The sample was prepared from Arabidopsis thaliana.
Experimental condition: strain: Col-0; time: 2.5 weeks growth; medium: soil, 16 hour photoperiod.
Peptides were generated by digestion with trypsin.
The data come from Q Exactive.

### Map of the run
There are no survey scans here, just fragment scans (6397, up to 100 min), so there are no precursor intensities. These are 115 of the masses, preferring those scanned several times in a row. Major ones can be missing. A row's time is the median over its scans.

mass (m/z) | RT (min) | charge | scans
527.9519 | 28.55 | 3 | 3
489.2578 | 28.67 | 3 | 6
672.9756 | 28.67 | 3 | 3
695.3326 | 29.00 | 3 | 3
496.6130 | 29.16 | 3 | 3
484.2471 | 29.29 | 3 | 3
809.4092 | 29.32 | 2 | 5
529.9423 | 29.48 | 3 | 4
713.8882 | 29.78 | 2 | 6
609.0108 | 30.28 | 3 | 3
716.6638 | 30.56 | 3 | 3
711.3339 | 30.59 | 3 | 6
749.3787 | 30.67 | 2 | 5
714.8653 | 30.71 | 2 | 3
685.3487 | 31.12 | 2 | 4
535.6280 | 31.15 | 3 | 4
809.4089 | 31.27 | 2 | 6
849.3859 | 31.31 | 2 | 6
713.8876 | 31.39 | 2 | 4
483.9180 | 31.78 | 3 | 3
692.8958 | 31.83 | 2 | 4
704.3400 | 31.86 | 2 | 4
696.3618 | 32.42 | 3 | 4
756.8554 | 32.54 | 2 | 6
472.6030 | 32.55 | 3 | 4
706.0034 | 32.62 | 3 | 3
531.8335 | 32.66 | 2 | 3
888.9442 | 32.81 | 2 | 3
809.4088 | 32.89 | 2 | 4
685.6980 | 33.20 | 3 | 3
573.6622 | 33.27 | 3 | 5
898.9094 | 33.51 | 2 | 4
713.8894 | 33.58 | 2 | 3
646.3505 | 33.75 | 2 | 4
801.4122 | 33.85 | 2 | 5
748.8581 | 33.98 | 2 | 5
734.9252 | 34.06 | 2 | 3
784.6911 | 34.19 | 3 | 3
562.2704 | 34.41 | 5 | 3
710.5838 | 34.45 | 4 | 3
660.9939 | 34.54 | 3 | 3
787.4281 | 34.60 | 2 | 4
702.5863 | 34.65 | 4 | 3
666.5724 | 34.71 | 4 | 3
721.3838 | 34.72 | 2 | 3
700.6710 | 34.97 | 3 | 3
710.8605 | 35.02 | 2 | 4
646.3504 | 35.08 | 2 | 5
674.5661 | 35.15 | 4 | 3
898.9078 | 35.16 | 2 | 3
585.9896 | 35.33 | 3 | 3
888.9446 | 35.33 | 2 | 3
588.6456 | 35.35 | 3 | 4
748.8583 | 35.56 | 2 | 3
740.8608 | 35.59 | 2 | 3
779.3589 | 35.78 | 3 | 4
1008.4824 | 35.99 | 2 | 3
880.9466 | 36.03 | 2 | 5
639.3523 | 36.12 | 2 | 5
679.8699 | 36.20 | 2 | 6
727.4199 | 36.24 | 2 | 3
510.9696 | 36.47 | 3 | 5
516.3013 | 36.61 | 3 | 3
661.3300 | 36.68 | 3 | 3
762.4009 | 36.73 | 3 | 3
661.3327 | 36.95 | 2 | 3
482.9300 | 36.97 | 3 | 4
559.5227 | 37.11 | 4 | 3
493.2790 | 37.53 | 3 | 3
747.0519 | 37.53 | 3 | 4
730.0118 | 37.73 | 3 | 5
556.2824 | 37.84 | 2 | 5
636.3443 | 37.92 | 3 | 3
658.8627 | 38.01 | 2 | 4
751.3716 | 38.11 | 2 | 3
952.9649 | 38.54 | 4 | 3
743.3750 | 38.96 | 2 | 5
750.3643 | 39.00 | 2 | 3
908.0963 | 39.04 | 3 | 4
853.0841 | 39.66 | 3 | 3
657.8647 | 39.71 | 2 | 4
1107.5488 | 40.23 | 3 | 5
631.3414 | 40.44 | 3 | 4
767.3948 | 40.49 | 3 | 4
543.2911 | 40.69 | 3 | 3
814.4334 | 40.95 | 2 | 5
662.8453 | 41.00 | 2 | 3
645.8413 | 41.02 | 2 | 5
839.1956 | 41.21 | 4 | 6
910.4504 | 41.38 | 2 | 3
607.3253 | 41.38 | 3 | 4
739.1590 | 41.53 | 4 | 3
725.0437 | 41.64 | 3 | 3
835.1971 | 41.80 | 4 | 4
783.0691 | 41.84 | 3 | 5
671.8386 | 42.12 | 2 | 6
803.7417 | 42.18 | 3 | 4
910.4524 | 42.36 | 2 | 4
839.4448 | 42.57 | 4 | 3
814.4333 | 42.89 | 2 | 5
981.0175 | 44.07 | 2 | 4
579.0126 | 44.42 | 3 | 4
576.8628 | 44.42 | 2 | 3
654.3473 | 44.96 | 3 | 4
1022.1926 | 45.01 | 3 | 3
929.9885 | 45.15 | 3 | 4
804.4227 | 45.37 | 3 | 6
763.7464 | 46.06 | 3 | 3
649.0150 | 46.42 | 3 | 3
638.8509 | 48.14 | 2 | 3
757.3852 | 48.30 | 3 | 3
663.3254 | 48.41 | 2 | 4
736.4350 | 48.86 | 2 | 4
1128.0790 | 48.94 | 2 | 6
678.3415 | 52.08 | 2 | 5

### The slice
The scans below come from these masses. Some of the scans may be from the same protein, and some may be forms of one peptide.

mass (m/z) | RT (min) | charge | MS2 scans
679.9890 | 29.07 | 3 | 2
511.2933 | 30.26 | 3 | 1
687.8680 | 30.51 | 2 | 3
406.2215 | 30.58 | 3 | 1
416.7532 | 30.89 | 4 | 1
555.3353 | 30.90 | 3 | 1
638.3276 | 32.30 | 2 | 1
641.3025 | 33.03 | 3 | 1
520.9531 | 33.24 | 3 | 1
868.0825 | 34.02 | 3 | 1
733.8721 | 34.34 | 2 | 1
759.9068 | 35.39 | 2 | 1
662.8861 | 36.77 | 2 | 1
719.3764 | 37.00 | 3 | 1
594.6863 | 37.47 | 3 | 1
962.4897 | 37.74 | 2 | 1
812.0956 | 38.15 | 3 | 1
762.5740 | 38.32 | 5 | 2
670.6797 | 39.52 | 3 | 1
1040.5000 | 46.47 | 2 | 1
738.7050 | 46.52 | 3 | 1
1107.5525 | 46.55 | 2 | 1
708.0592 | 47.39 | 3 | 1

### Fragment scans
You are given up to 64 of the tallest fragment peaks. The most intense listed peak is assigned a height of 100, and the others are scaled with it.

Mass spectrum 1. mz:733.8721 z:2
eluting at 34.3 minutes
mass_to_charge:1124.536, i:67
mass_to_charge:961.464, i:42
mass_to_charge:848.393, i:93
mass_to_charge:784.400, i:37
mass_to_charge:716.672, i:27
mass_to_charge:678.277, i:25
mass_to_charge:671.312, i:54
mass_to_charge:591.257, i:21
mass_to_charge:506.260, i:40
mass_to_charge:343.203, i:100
Proposed peptides:
- TIQYLIGSGM(ox)DPR - 0.90
Source protein: Stearoyl-[acyl-carrier-protein] 9-desaturase 7, chloroplastic (FAB2, O22832)
Annotated peaks: 591.257 [y5], 678.277 [y6], 848.393 [y8], 961.464 [y9], 1124.536 [y10], 343.203 [b3], 506.260 [b4], 671.312 [y7-CH4SO]

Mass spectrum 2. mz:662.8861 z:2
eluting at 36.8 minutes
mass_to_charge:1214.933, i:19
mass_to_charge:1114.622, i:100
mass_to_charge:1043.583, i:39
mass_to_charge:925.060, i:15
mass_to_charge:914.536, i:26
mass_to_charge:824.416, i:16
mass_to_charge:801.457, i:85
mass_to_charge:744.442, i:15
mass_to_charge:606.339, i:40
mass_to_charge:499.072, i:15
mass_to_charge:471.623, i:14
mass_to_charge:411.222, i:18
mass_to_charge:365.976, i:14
Proposed peptides:
- IPAELGTLQNLR - 0.99
Source protein: Leucine-rich repeat (LRR) family protein (MFB13.23, F4K217)
Annotated peaks: 744.442 [y6], 801.457 [y7], 914.536 [y8], 1043.583 [y9], 1114.622 [y10], 606.339 [y11++], 411.222 [b4]

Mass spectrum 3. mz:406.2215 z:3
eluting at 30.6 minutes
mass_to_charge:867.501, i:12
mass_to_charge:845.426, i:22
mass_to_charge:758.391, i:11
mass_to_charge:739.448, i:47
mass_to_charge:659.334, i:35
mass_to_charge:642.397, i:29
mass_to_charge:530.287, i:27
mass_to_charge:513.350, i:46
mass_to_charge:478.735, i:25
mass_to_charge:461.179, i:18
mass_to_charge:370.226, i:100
Proposed peptides:
- WYGAPELRPK - 0.90
Source protein: NAD(P)-binding domain-containing protein (C24_LOCUS6187, A0A5S9WTS3)
Annotated peaks: 513.350 [y4], 642.397 [y5], 739.448 [y6], 370.226 [y6++], 867.501 [y8], 478.735 [b8-NH3++]

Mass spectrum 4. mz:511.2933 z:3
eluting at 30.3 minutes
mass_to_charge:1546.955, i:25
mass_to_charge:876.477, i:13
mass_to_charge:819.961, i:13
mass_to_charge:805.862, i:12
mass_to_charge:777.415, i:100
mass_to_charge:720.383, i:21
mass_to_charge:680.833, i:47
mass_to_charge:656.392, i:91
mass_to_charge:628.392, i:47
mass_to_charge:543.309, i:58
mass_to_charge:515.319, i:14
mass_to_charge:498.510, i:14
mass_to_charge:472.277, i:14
Proposed peptides:
- RPFAAIVGGS(fo)KVSSK - 0.10
- RPFAAIVGGSKVS(fo)SK - 0.10
- RPFAAIVGGSKVSS(fo)K - 0.10
- RPFAAIVGGSK(fo)VSSK - 0.05
Source protein: Phosphoglycerate kinase 1, chloroplastic (PGK1, Q9LD57) (or a close relative), if the peptide is right
Annotated peaks (best match): 720.383 [y7], 777.415 [y8], 876.477 [y9], 472.277 [b4], 543.309 [b5], 656.392 [b6]

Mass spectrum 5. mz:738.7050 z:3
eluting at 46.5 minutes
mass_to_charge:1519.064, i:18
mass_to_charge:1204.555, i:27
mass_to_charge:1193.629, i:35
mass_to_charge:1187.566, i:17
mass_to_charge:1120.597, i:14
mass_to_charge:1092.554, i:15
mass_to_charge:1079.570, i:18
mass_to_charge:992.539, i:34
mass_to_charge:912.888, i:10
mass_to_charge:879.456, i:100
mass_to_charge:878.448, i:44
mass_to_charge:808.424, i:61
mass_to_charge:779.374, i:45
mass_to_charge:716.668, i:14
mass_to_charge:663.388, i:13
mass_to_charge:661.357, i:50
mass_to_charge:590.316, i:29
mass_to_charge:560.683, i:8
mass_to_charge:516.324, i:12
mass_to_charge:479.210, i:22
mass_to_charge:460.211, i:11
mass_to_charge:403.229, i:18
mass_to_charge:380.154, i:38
Proposed peptides:
- SYEVLATDAANSLAFALQDSK - 0.90
Source protein: Protein LPA3 (LPA3, Q8H0W0)
Annotated peaks: 590.316 [y5], 661.357 [y6], 808.424 [y7], 879.456 [y8], 992.539 [y9], 1079.570 [y10], 1193.629 [y11], 479.210 [b4], 460.211 [y4-NH3], 1204.555 [b12-H2O]

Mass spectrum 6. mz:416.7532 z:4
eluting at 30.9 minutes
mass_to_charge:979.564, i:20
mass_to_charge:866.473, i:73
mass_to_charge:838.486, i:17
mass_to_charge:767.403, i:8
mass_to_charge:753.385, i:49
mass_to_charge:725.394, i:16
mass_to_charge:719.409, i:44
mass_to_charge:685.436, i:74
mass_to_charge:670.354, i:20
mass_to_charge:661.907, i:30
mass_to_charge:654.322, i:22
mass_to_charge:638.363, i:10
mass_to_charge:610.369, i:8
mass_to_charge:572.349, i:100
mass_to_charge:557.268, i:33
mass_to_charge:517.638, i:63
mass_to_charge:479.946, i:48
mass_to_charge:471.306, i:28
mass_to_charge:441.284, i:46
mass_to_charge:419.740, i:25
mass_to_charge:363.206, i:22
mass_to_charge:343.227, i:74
Proposed peptides:
- LLDGIRDPVITKPAR - 0.99
Source protein: FAD/NAD(P)-binding oxidoreductase family protein (F11F8_15, Q9SF45)
Annotated peaks: 471.306 [y4], 572.349 [y5], 685.436 [y6], 343.227 [y6++], 441.284 [y8++], 661.907 [y12++], 719.409 [y13++], 479.946 [y13+++], 517.638 [y14+++], 979.564 [b9]

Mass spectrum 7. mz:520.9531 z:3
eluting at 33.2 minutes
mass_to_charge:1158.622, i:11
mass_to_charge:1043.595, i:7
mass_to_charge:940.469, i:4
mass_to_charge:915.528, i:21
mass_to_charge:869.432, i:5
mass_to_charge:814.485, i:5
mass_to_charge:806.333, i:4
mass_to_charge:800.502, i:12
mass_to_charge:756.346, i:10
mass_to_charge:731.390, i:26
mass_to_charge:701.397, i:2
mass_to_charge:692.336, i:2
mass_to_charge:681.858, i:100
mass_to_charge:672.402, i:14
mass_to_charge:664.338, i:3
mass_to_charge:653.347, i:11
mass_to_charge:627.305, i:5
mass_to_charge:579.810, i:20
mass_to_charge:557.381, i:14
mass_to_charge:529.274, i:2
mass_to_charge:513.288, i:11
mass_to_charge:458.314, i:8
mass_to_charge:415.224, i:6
Proposed peptides:
- VVGFDQDKDVAVLR - 0.99
Source protein: Protease Do-like 1, chloroplastic (DEGP1, O22609)
Annotated peaks: 458.314 [y4], 557.381 [y5], 672.402 [y6], 800.502 [y7], 915.528 [y8], 1043.595 [y9], 1158.622 [y10], 579.810 [y10++], 653.347 [y11++], 681.858 [y12++], 731.390 [y13++], 513.288 [y9-H2O++]

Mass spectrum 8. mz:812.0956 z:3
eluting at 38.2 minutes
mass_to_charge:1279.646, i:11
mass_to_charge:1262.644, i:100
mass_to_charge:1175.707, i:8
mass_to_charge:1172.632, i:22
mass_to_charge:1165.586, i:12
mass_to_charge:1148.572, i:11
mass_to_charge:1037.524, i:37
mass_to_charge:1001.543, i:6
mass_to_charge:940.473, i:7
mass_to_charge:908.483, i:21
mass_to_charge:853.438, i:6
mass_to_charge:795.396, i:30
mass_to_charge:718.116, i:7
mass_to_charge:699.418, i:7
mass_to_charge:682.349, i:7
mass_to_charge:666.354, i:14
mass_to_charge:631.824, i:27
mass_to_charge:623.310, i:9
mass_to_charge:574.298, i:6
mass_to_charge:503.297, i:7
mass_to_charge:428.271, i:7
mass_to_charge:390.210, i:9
Proposed peptides:
- LSQVKPPSSFTPQEIEYLTNR - 0.90
Source protein: Malate dehydrogenase 2, peroxisomal (PMDH2, Q9ZP05)
Annotated peaks: 390.210 [y3], 503.297 [y4], 666.354 [y5], 795.396 [y6], 908.483 [y7], 1037.524 [y8], 1165.586 [y9], 1262.644 [y10], 631.824 [y10++], 682.349 [y11++], 1172.632 [b11], 1148.572 [y9-NH3], 574.298 [y9-H2O++], 623.310 [y10-NH3++]

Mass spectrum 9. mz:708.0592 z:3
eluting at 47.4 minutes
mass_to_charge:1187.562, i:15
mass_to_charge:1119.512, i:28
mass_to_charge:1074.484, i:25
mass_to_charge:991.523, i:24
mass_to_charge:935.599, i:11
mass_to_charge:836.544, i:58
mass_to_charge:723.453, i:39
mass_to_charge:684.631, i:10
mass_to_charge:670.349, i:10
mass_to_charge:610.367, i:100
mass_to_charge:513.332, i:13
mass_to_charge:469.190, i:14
Proposed peptides:
- QLEDALTGMDLVIIPAGIPR - 0.90
Source protein: Malate dehydrogenase 2, peroxisomal (PMDH2, Q9ZP05)
Annotated peaks: 610.367 [y6], 723.453 [y7], 836.544 [y8], 935.599 [y9], 670.349 [b6], 1074.484 [b10], 1187.562 [b11], 469.190 [b4-NH3]

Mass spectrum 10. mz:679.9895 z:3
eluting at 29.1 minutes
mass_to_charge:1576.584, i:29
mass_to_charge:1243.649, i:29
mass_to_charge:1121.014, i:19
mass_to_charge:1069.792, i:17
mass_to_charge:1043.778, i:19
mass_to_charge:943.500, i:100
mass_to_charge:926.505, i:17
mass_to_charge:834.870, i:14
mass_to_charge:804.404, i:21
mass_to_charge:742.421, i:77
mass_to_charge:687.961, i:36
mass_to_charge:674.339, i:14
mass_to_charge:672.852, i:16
Proposed peptides:
- AGSSEDFTNSVSNPDNIKR - 0.60
Source protein: Protein STRICTOSIDINE SYNTHASE-LIKE 12 (SSL12, P94111), if the peptide is right
Annotated peaks: 742.421 [y6], 943.500 [y8], 1243.649 [y11], 672.852 [y12++]

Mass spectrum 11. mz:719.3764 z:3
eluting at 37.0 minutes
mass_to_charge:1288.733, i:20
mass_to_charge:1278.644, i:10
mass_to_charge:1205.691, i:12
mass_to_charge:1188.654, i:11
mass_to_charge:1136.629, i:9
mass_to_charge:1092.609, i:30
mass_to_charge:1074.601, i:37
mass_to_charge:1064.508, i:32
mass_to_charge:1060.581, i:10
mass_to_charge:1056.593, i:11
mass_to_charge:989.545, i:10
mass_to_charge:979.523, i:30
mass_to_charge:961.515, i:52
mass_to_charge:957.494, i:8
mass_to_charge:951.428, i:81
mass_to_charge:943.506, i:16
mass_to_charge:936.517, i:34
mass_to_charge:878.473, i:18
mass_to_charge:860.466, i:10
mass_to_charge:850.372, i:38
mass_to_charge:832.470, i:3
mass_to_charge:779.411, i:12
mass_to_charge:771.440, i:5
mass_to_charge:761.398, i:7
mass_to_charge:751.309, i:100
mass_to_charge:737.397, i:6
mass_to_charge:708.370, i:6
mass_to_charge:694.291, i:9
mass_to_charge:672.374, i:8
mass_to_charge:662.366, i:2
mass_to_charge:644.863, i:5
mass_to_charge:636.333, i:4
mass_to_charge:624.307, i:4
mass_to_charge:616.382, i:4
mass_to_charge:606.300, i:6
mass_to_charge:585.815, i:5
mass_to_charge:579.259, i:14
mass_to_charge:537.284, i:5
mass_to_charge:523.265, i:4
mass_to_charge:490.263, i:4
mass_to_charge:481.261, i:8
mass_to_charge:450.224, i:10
Proposed peptides:
- ELLSAGHAVTILTVGDESSEK - 0.99
Source protein: Chloroplast stem-loop binding protein of 41 kDa a, chloroplastic (CSP41A, Q9LYA9)
Annotated peaks: 450.224 [y4], 579.259 [y5], 694.291 [y6], 751.309 [y7], 850.372 [y8], 951.428 [y9], 1064.508 [y10], 1278.644 [y12], 957.494 [y19++], 708.370 [b7], 779.411 [b8], 878.473 [b9], 979.523 [b10], 490.263 [b10++], 1092.609 [b11], 1205.691 [b12], 761.398 [b8-H2O], 860.466 [b9-H2O], 961.515 [b10-H2O], 481.261 [b10-H2O++], 1074.601 [b11-H2O], 1288.733 [b13-H2O], 644.863 [b13-H2O++]

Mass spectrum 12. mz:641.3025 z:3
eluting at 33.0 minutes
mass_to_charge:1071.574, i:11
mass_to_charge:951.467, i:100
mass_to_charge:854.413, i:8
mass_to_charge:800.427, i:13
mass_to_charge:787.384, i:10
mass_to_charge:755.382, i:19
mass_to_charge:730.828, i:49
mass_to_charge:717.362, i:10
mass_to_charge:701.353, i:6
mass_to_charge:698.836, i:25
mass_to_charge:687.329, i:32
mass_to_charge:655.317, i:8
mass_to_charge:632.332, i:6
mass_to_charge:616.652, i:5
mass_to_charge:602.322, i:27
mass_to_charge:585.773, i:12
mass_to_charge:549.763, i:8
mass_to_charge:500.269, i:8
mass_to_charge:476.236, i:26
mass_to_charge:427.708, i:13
Proposed peptides:
- GGAYLSGFAM(ox)PHDGAGEIR - 0.90
Source protein: hypothetical protein (AT9943_LOCUS15222, A0A7G2EZJ7)
Annotated peaks: 602.322 [y6], 717.362 [y7], 854.413 [y8], 427.708 [y8++], 951.467 [y9], 476.236 [y9++], 549.763 [y10++], 687.329 [y13++], 730.828 [y14++], 787.384 [y15++], 655.317 [y13-CH4SO++], 698.836 [y14-CH4SO++], 755.382 [y15-CH4SO++]

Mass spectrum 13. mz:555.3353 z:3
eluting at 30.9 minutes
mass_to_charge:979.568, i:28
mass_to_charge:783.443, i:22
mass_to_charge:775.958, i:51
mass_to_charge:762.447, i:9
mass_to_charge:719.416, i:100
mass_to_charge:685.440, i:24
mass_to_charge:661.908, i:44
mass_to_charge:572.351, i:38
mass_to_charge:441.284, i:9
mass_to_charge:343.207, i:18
The same neutral mass as scan 6, in a different charge state and at about the same time. Shared peaks include that scan's b9, y5, y6, y8++, y12++ and y13++.
Proposed peptides:
- LLDGIRDPVITKPAR - 0.99
Source protein: FAD/NAD(P)-binding oxidoreductase family protein (F11F8_15, Q9SF45)
Annotated peaks: 343.207 [y3], 572.351 [y5], 685.440 [y6], 441.284 [y8++], 661.908 [y12++], 719.416 [y13++], 775.958 [y14++], 783.443 [b7], 979.568 [b9]

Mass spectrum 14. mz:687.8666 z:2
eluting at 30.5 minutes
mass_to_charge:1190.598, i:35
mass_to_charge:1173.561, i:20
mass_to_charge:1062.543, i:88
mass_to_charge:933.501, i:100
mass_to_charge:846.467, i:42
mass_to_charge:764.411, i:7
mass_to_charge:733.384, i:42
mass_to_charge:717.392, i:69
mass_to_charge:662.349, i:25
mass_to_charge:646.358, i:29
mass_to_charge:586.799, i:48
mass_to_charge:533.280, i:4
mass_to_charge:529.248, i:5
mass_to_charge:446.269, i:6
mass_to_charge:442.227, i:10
Proposed peptides:
- ALQESLASELASR - 0.99
Source protein: ATP synthase gamma chain 2, chloroplastic (ATPC2, Q01909)
Annotated peaks: 446.269 [y4], 662.349 [y6], 733.384 [y7], 846.467 [y8], 933.501 [y9], 1062.543 [y10], 1190.598 [y11], 442.227 [b4], 1173.561 [y11-NH3], 586.799 [y11-H2O++]

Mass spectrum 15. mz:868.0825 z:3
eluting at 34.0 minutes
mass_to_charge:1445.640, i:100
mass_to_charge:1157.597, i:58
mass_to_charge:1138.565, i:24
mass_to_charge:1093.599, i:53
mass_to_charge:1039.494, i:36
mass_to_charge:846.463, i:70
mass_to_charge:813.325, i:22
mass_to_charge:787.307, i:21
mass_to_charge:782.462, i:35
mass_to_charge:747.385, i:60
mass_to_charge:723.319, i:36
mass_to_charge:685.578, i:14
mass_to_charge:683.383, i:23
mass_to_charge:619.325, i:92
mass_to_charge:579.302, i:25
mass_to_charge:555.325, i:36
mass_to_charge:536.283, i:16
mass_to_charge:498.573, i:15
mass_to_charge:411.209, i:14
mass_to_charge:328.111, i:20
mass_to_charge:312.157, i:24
Proposed peptides:
- AQEEM(ox)AHLLYGADPDVVQPM(ox)TVR - 0.90
Source protein: GDSL esterase/lipase ESM1 (ESM1, Q9LJG3)
Annotated peaks: 619.325 [y5], 747.385 [y6], 846.463 [y7], 1157.597 [y10], 579.302 [y10++], 813.325 [b7], 1039.494 [b9], 1445.640 [b13], 723.319 [b13++], 555.325 [y5-CH4SO], 683.383 [y6-CH4SO], 1093.599 [y10-CH4SO], 312.157 [int(PDV)]

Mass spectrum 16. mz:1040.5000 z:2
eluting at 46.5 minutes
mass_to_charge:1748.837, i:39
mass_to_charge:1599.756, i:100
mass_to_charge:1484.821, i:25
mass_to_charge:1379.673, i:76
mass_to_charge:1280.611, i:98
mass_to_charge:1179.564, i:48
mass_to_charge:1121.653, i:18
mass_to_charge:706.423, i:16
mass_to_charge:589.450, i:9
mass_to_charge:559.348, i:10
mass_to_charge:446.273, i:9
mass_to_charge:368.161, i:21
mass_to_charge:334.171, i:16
Proposed peptides:
- YAVFGYVTDNEDFLADLK - 0.90
Source protein: Peptidyl-prolyl cis-trans isomerase CYP38, chloroplastic (CYP38, Q9SSA5)
Annotated peaks: 559.348 [y5], 706.423 [y6], 1179.564 [y10], 1280.611 [y11], 1379.673 [y12], 1599.756 [y14], 334.171 [b3], 368.161 [int(FGY)]

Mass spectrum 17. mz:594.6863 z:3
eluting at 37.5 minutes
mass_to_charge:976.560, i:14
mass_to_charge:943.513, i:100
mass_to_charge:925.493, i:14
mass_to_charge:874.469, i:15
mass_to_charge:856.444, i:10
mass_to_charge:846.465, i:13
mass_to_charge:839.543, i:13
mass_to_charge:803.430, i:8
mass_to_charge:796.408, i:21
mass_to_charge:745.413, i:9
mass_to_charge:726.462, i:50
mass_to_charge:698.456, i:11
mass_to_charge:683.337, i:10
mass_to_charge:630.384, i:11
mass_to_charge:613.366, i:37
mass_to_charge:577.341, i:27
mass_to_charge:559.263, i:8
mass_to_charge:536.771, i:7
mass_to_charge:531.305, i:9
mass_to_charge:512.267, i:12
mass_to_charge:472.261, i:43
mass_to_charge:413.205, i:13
Proposed peptides:
- AK(cam)GVSLLLPTDVVVADK - 0.25
- (cam)-AKGVSLLLPTDVVVADK - 0.15
Source protein: Phosphoglycerate kinase 1, chloroplastic (PGK1, Q9LD57), if the peptide is right
Annotated peaks (best match): 531.305 [y5], 630.384 [y6], 745.413 [y7], 846.465 [y8], 943.513 [y9], 472.261 [y9++], 613.366 [b6], 726.462 [b7], 839.543 [b8], 925.493 [y9-H2O], 698.456 [a7], 413.205 [int(PTDV)]

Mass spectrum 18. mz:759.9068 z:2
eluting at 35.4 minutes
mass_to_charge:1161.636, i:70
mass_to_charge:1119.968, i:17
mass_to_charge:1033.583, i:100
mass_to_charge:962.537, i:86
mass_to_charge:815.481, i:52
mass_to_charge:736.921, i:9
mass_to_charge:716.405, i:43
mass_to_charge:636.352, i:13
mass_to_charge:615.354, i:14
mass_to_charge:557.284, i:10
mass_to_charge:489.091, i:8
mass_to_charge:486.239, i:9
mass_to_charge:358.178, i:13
Proposed peptides:
- ASAQQAFVTNVINR - 0.90
Source protein: GDSL esterase/lipase ESM1 (ESM1, Q9LJG3)
Annotated peaks: 615.354 [y5], 716.405 [y6], 815.481 [y7], 962.537 [y8], 1033.583 [y9], 1161.636 [y10], 358.178 [b4], 486.239 [b5], 636.352 [y11-H2O++]

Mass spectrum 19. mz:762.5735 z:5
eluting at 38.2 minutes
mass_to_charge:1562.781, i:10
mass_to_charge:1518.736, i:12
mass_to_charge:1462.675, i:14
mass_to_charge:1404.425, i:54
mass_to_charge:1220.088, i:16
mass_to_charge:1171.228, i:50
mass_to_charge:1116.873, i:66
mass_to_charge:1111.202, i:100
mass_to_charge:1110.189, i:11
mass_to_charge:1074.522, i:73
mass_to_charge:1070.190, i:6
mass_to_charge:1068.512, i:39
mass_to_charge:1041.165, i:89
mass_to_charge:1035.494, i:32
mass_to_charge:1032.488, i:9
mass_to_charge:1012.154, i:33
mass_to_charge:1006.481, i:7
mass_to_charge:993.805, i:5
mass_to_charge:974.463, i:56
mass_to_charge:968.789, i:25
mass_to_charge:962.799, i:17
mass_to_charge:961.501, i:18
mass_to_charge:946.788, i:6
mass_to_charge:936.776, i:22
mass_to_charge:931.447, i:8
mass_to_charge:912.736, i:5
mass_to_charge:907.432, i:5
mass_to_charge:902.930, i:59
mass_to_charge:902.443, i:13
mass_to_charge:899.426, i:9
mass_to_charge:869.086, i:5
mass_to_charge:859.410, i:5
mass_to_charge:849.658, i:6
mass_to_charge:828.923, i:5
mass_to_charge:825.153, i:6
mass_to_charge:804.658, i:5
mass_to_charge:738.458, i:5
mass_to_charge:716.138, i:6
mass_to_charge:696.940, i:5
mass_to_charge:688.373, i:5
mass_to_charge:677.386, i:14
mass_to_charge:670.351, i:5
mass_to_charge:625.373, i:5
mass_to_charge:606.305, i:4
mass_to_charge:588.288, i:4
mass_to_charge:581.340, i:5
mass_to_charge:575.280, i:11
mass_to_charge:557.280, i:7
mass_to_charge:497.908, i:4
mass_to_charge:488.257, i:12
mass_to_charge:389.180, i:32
Proposed peptides: unassigned

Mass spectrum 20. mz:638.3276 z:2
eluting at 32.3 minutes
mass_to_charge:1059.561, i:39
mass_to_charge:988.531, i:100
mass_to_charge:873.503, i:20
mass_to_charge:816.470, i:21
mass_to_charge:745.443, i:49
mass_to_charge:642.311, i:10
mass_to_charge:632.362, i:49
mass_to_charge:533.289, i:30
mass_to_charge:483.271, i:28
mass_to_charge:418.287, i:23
Proposed peptides:
- ASEDLNIVAESK - 0.90
Source protein: Protein WVD2-like 4 (WDL4, Q9SJ62)
Annotated peaks: 533.289 [y5], 873.503 [y8], 988.531 [y9]

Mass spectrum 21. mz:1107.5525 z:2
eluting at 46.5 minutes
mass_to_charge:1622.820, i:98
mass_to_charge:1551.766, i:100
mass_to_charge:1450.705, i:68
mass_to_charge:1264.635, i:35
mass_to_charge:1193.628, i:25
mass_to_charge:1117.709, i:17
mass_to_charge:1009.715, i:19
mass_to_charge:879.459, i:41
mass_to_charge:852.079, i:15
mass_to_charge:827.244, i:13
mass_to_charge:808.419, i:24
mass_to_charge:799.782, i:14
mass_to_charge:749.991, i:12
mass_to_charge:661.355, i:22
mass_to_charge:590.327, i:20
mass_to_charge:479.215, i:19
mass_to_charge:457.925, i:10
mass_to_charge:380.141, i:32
The same neutral mass as scan 5, at another charge and at about the same time. Recurring here: scan 5's b4, y6, y7, y8 and y11.
Proposed peptides:
- SYEVLATDAANSLAFALQDSK - 0.99
Source protein: Protein LPA3 (LPA3, Q8H0W0)
Annotated peaks: 661.355 [y6], 808.419 [y7], 879.459 [y8], 1193.628 [y11], 1264.635 [y12], 1450.705 [y14], 1551.766 [y15], 1622.820 [y16], 380.141 [b3], 479.215 [b4]

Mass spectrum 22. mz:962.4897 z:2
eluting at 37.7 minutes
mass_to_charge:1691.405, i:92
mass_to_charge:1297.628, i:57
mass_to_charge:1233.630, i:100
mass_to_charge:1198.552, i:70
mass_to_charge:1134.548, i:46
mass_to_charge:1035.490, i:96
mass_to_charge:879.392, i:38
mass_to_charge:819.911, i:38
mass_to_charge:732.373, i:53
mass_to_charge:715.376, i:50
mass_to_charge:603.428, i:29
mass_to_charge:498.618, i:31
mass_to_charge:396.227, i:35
Proposed peptides:
- AGVNVSVVYGVM(ox)PPEAYR - 0.90
Source protein: Coproporphyrinogen-III oxidase 1, chloroplastic (CPX1, Q9LR75)
Annotated peaks: 732.373 [y6], 879.392 [y7], 1035.490 [y9], 1198.552 [y10], 1297.628 [y11], 1134.548 [y10-CH4SO], 1233.630 [y11-CH4SO]

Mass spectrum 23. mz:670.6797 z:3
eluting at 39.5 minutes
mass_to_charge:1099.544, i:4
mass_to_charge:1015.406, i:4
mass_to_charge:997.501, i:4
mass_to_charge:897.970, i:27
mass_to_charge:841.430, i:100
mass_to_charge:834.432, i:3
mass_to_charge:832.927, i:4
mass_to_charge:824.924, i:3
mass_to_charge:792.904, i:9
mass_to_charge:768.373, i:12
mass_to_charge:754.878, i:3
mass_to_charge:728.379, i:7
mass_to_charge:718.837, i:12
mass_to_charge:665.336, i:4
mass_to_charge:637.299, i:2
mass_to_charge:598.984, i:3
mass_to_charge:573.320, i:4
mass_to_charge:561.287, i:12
Proposed peptides:
- TNLPEDLKERFEEYVK - 0.90
Source protein: Chloroplast stem-loop binding protein of 41 kDa a, chloroplastic (CSP41A, Q9LYA9)
Annotated peaks: 1099.544 [y8], 728.379 [y11++], 792.904 [y12++], 841.430 [y13++], 561.287 [y13+++], 897.970 [y14++], 598.984 [y14+++]

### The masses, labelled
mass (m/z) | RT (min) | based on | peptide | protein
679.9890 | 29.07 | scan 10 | AGSSEDFTNSVSNPDNIKR (uncertain) | SSL12, if the peptide is right
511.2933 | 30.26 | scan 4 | RPFAAIVGGS(fo)KVSSK (only a guess) | PGK1 (or a close relative), if the peptide is right
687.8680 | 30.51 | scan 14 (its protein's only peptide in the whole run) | ALQESLASELASR | ATPC2 (rests on one peptide)
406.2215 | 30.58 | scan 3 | WYGAPELRPK | NAD(P)-binding domain-containing protein (A0A5S9WTS3)
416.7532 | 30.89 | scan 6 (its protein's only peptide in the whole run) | LLDGIRDPVITKPAR | FAD/NAD(P)-binding oxidoreductase family protein (Q9SF45) (rests on one peptide)
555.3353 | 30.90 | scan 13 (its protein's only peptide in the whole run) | LLDGIRDPVITKPAR | FAD/NAD(P)-binding oxidoreductase family protein (Q9SF45) (rests on one peptide)
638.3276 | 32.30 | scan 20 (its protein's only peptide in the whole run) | ASEDLNIVAESK | WDL4 (rests on one peptide)
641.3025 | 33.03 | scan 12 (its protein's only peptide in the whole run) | GGAYLSGFAM(ox)PHDGAGEIR | hypothetical protein (A0A7G2EZJ7) (rests on one peptide)
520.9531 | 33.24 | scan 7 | VVGFDQDKDVAVLR | DEGP1
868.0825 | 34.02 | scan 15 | AQEEM(ox)AHLLYGADPDVVQPM(ox)TVR | ESM1
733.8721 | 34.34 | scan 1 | TIQYLIGSGM(ox)DPR | FAB2
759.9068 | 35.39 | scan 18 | ASAQQAFVTNVINR | ESM1
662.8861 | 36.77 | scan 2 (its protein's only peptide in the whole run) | IPAELGTLQNLR | MFB13.23 (rests on one peptide)
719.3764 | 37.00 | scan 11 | ELLSAGHAVTILTVGDESSEK | CSP41A
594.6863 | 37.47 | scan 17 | AK(cam)GVSLLLPTDVVVADK (only a guess) | PGK1, if the peptide is right
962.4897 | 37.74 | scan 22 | AGVNVSVVYGVM(ox)PPEAYR | CPX1
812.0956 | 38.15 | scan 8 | LSQVKPPSSFTPQEIEYLTNR | PMDH2
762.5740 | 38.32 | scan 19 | unlabelled | -
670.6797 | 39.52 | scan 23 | TNLPEDLKERFEEYVK | CSP41A
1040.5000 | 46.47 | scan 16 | YAVFGYVTDNEDFLADLK | CYP38
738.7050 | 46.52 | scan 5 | SYEVLATDAANSLAFALQDSK | LPA3
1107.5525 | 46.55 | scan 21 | SYEVLATDAANSLAFALQDSK | LPA3
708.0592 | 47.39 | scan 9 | QLEDALTGMDLVIIPAGIPR | PMDH2

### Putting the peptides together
- Scans 8 and 9: 2 peptides of Malate dehydrogenase 2, peroxisomal (PMDH2, Q9ZP05). These scans cover residues 103-122 and 227-247 of its 354 residues.
- Scans 11 and 23: 2 peptides of Chloroplast stem-loop binding protein of 41 kDa a, chloroplastic (CSP41A, Q9LYA9). These scans cover residues 102-122 and 365-380 of its 406 residues.
- Scans 15 and 18: 2 peptides of GDSL esterase/lipase ESM1 (ESM1, Q9LJG3). These scans cover residues 176-189 and 332-354 of its 392 residues.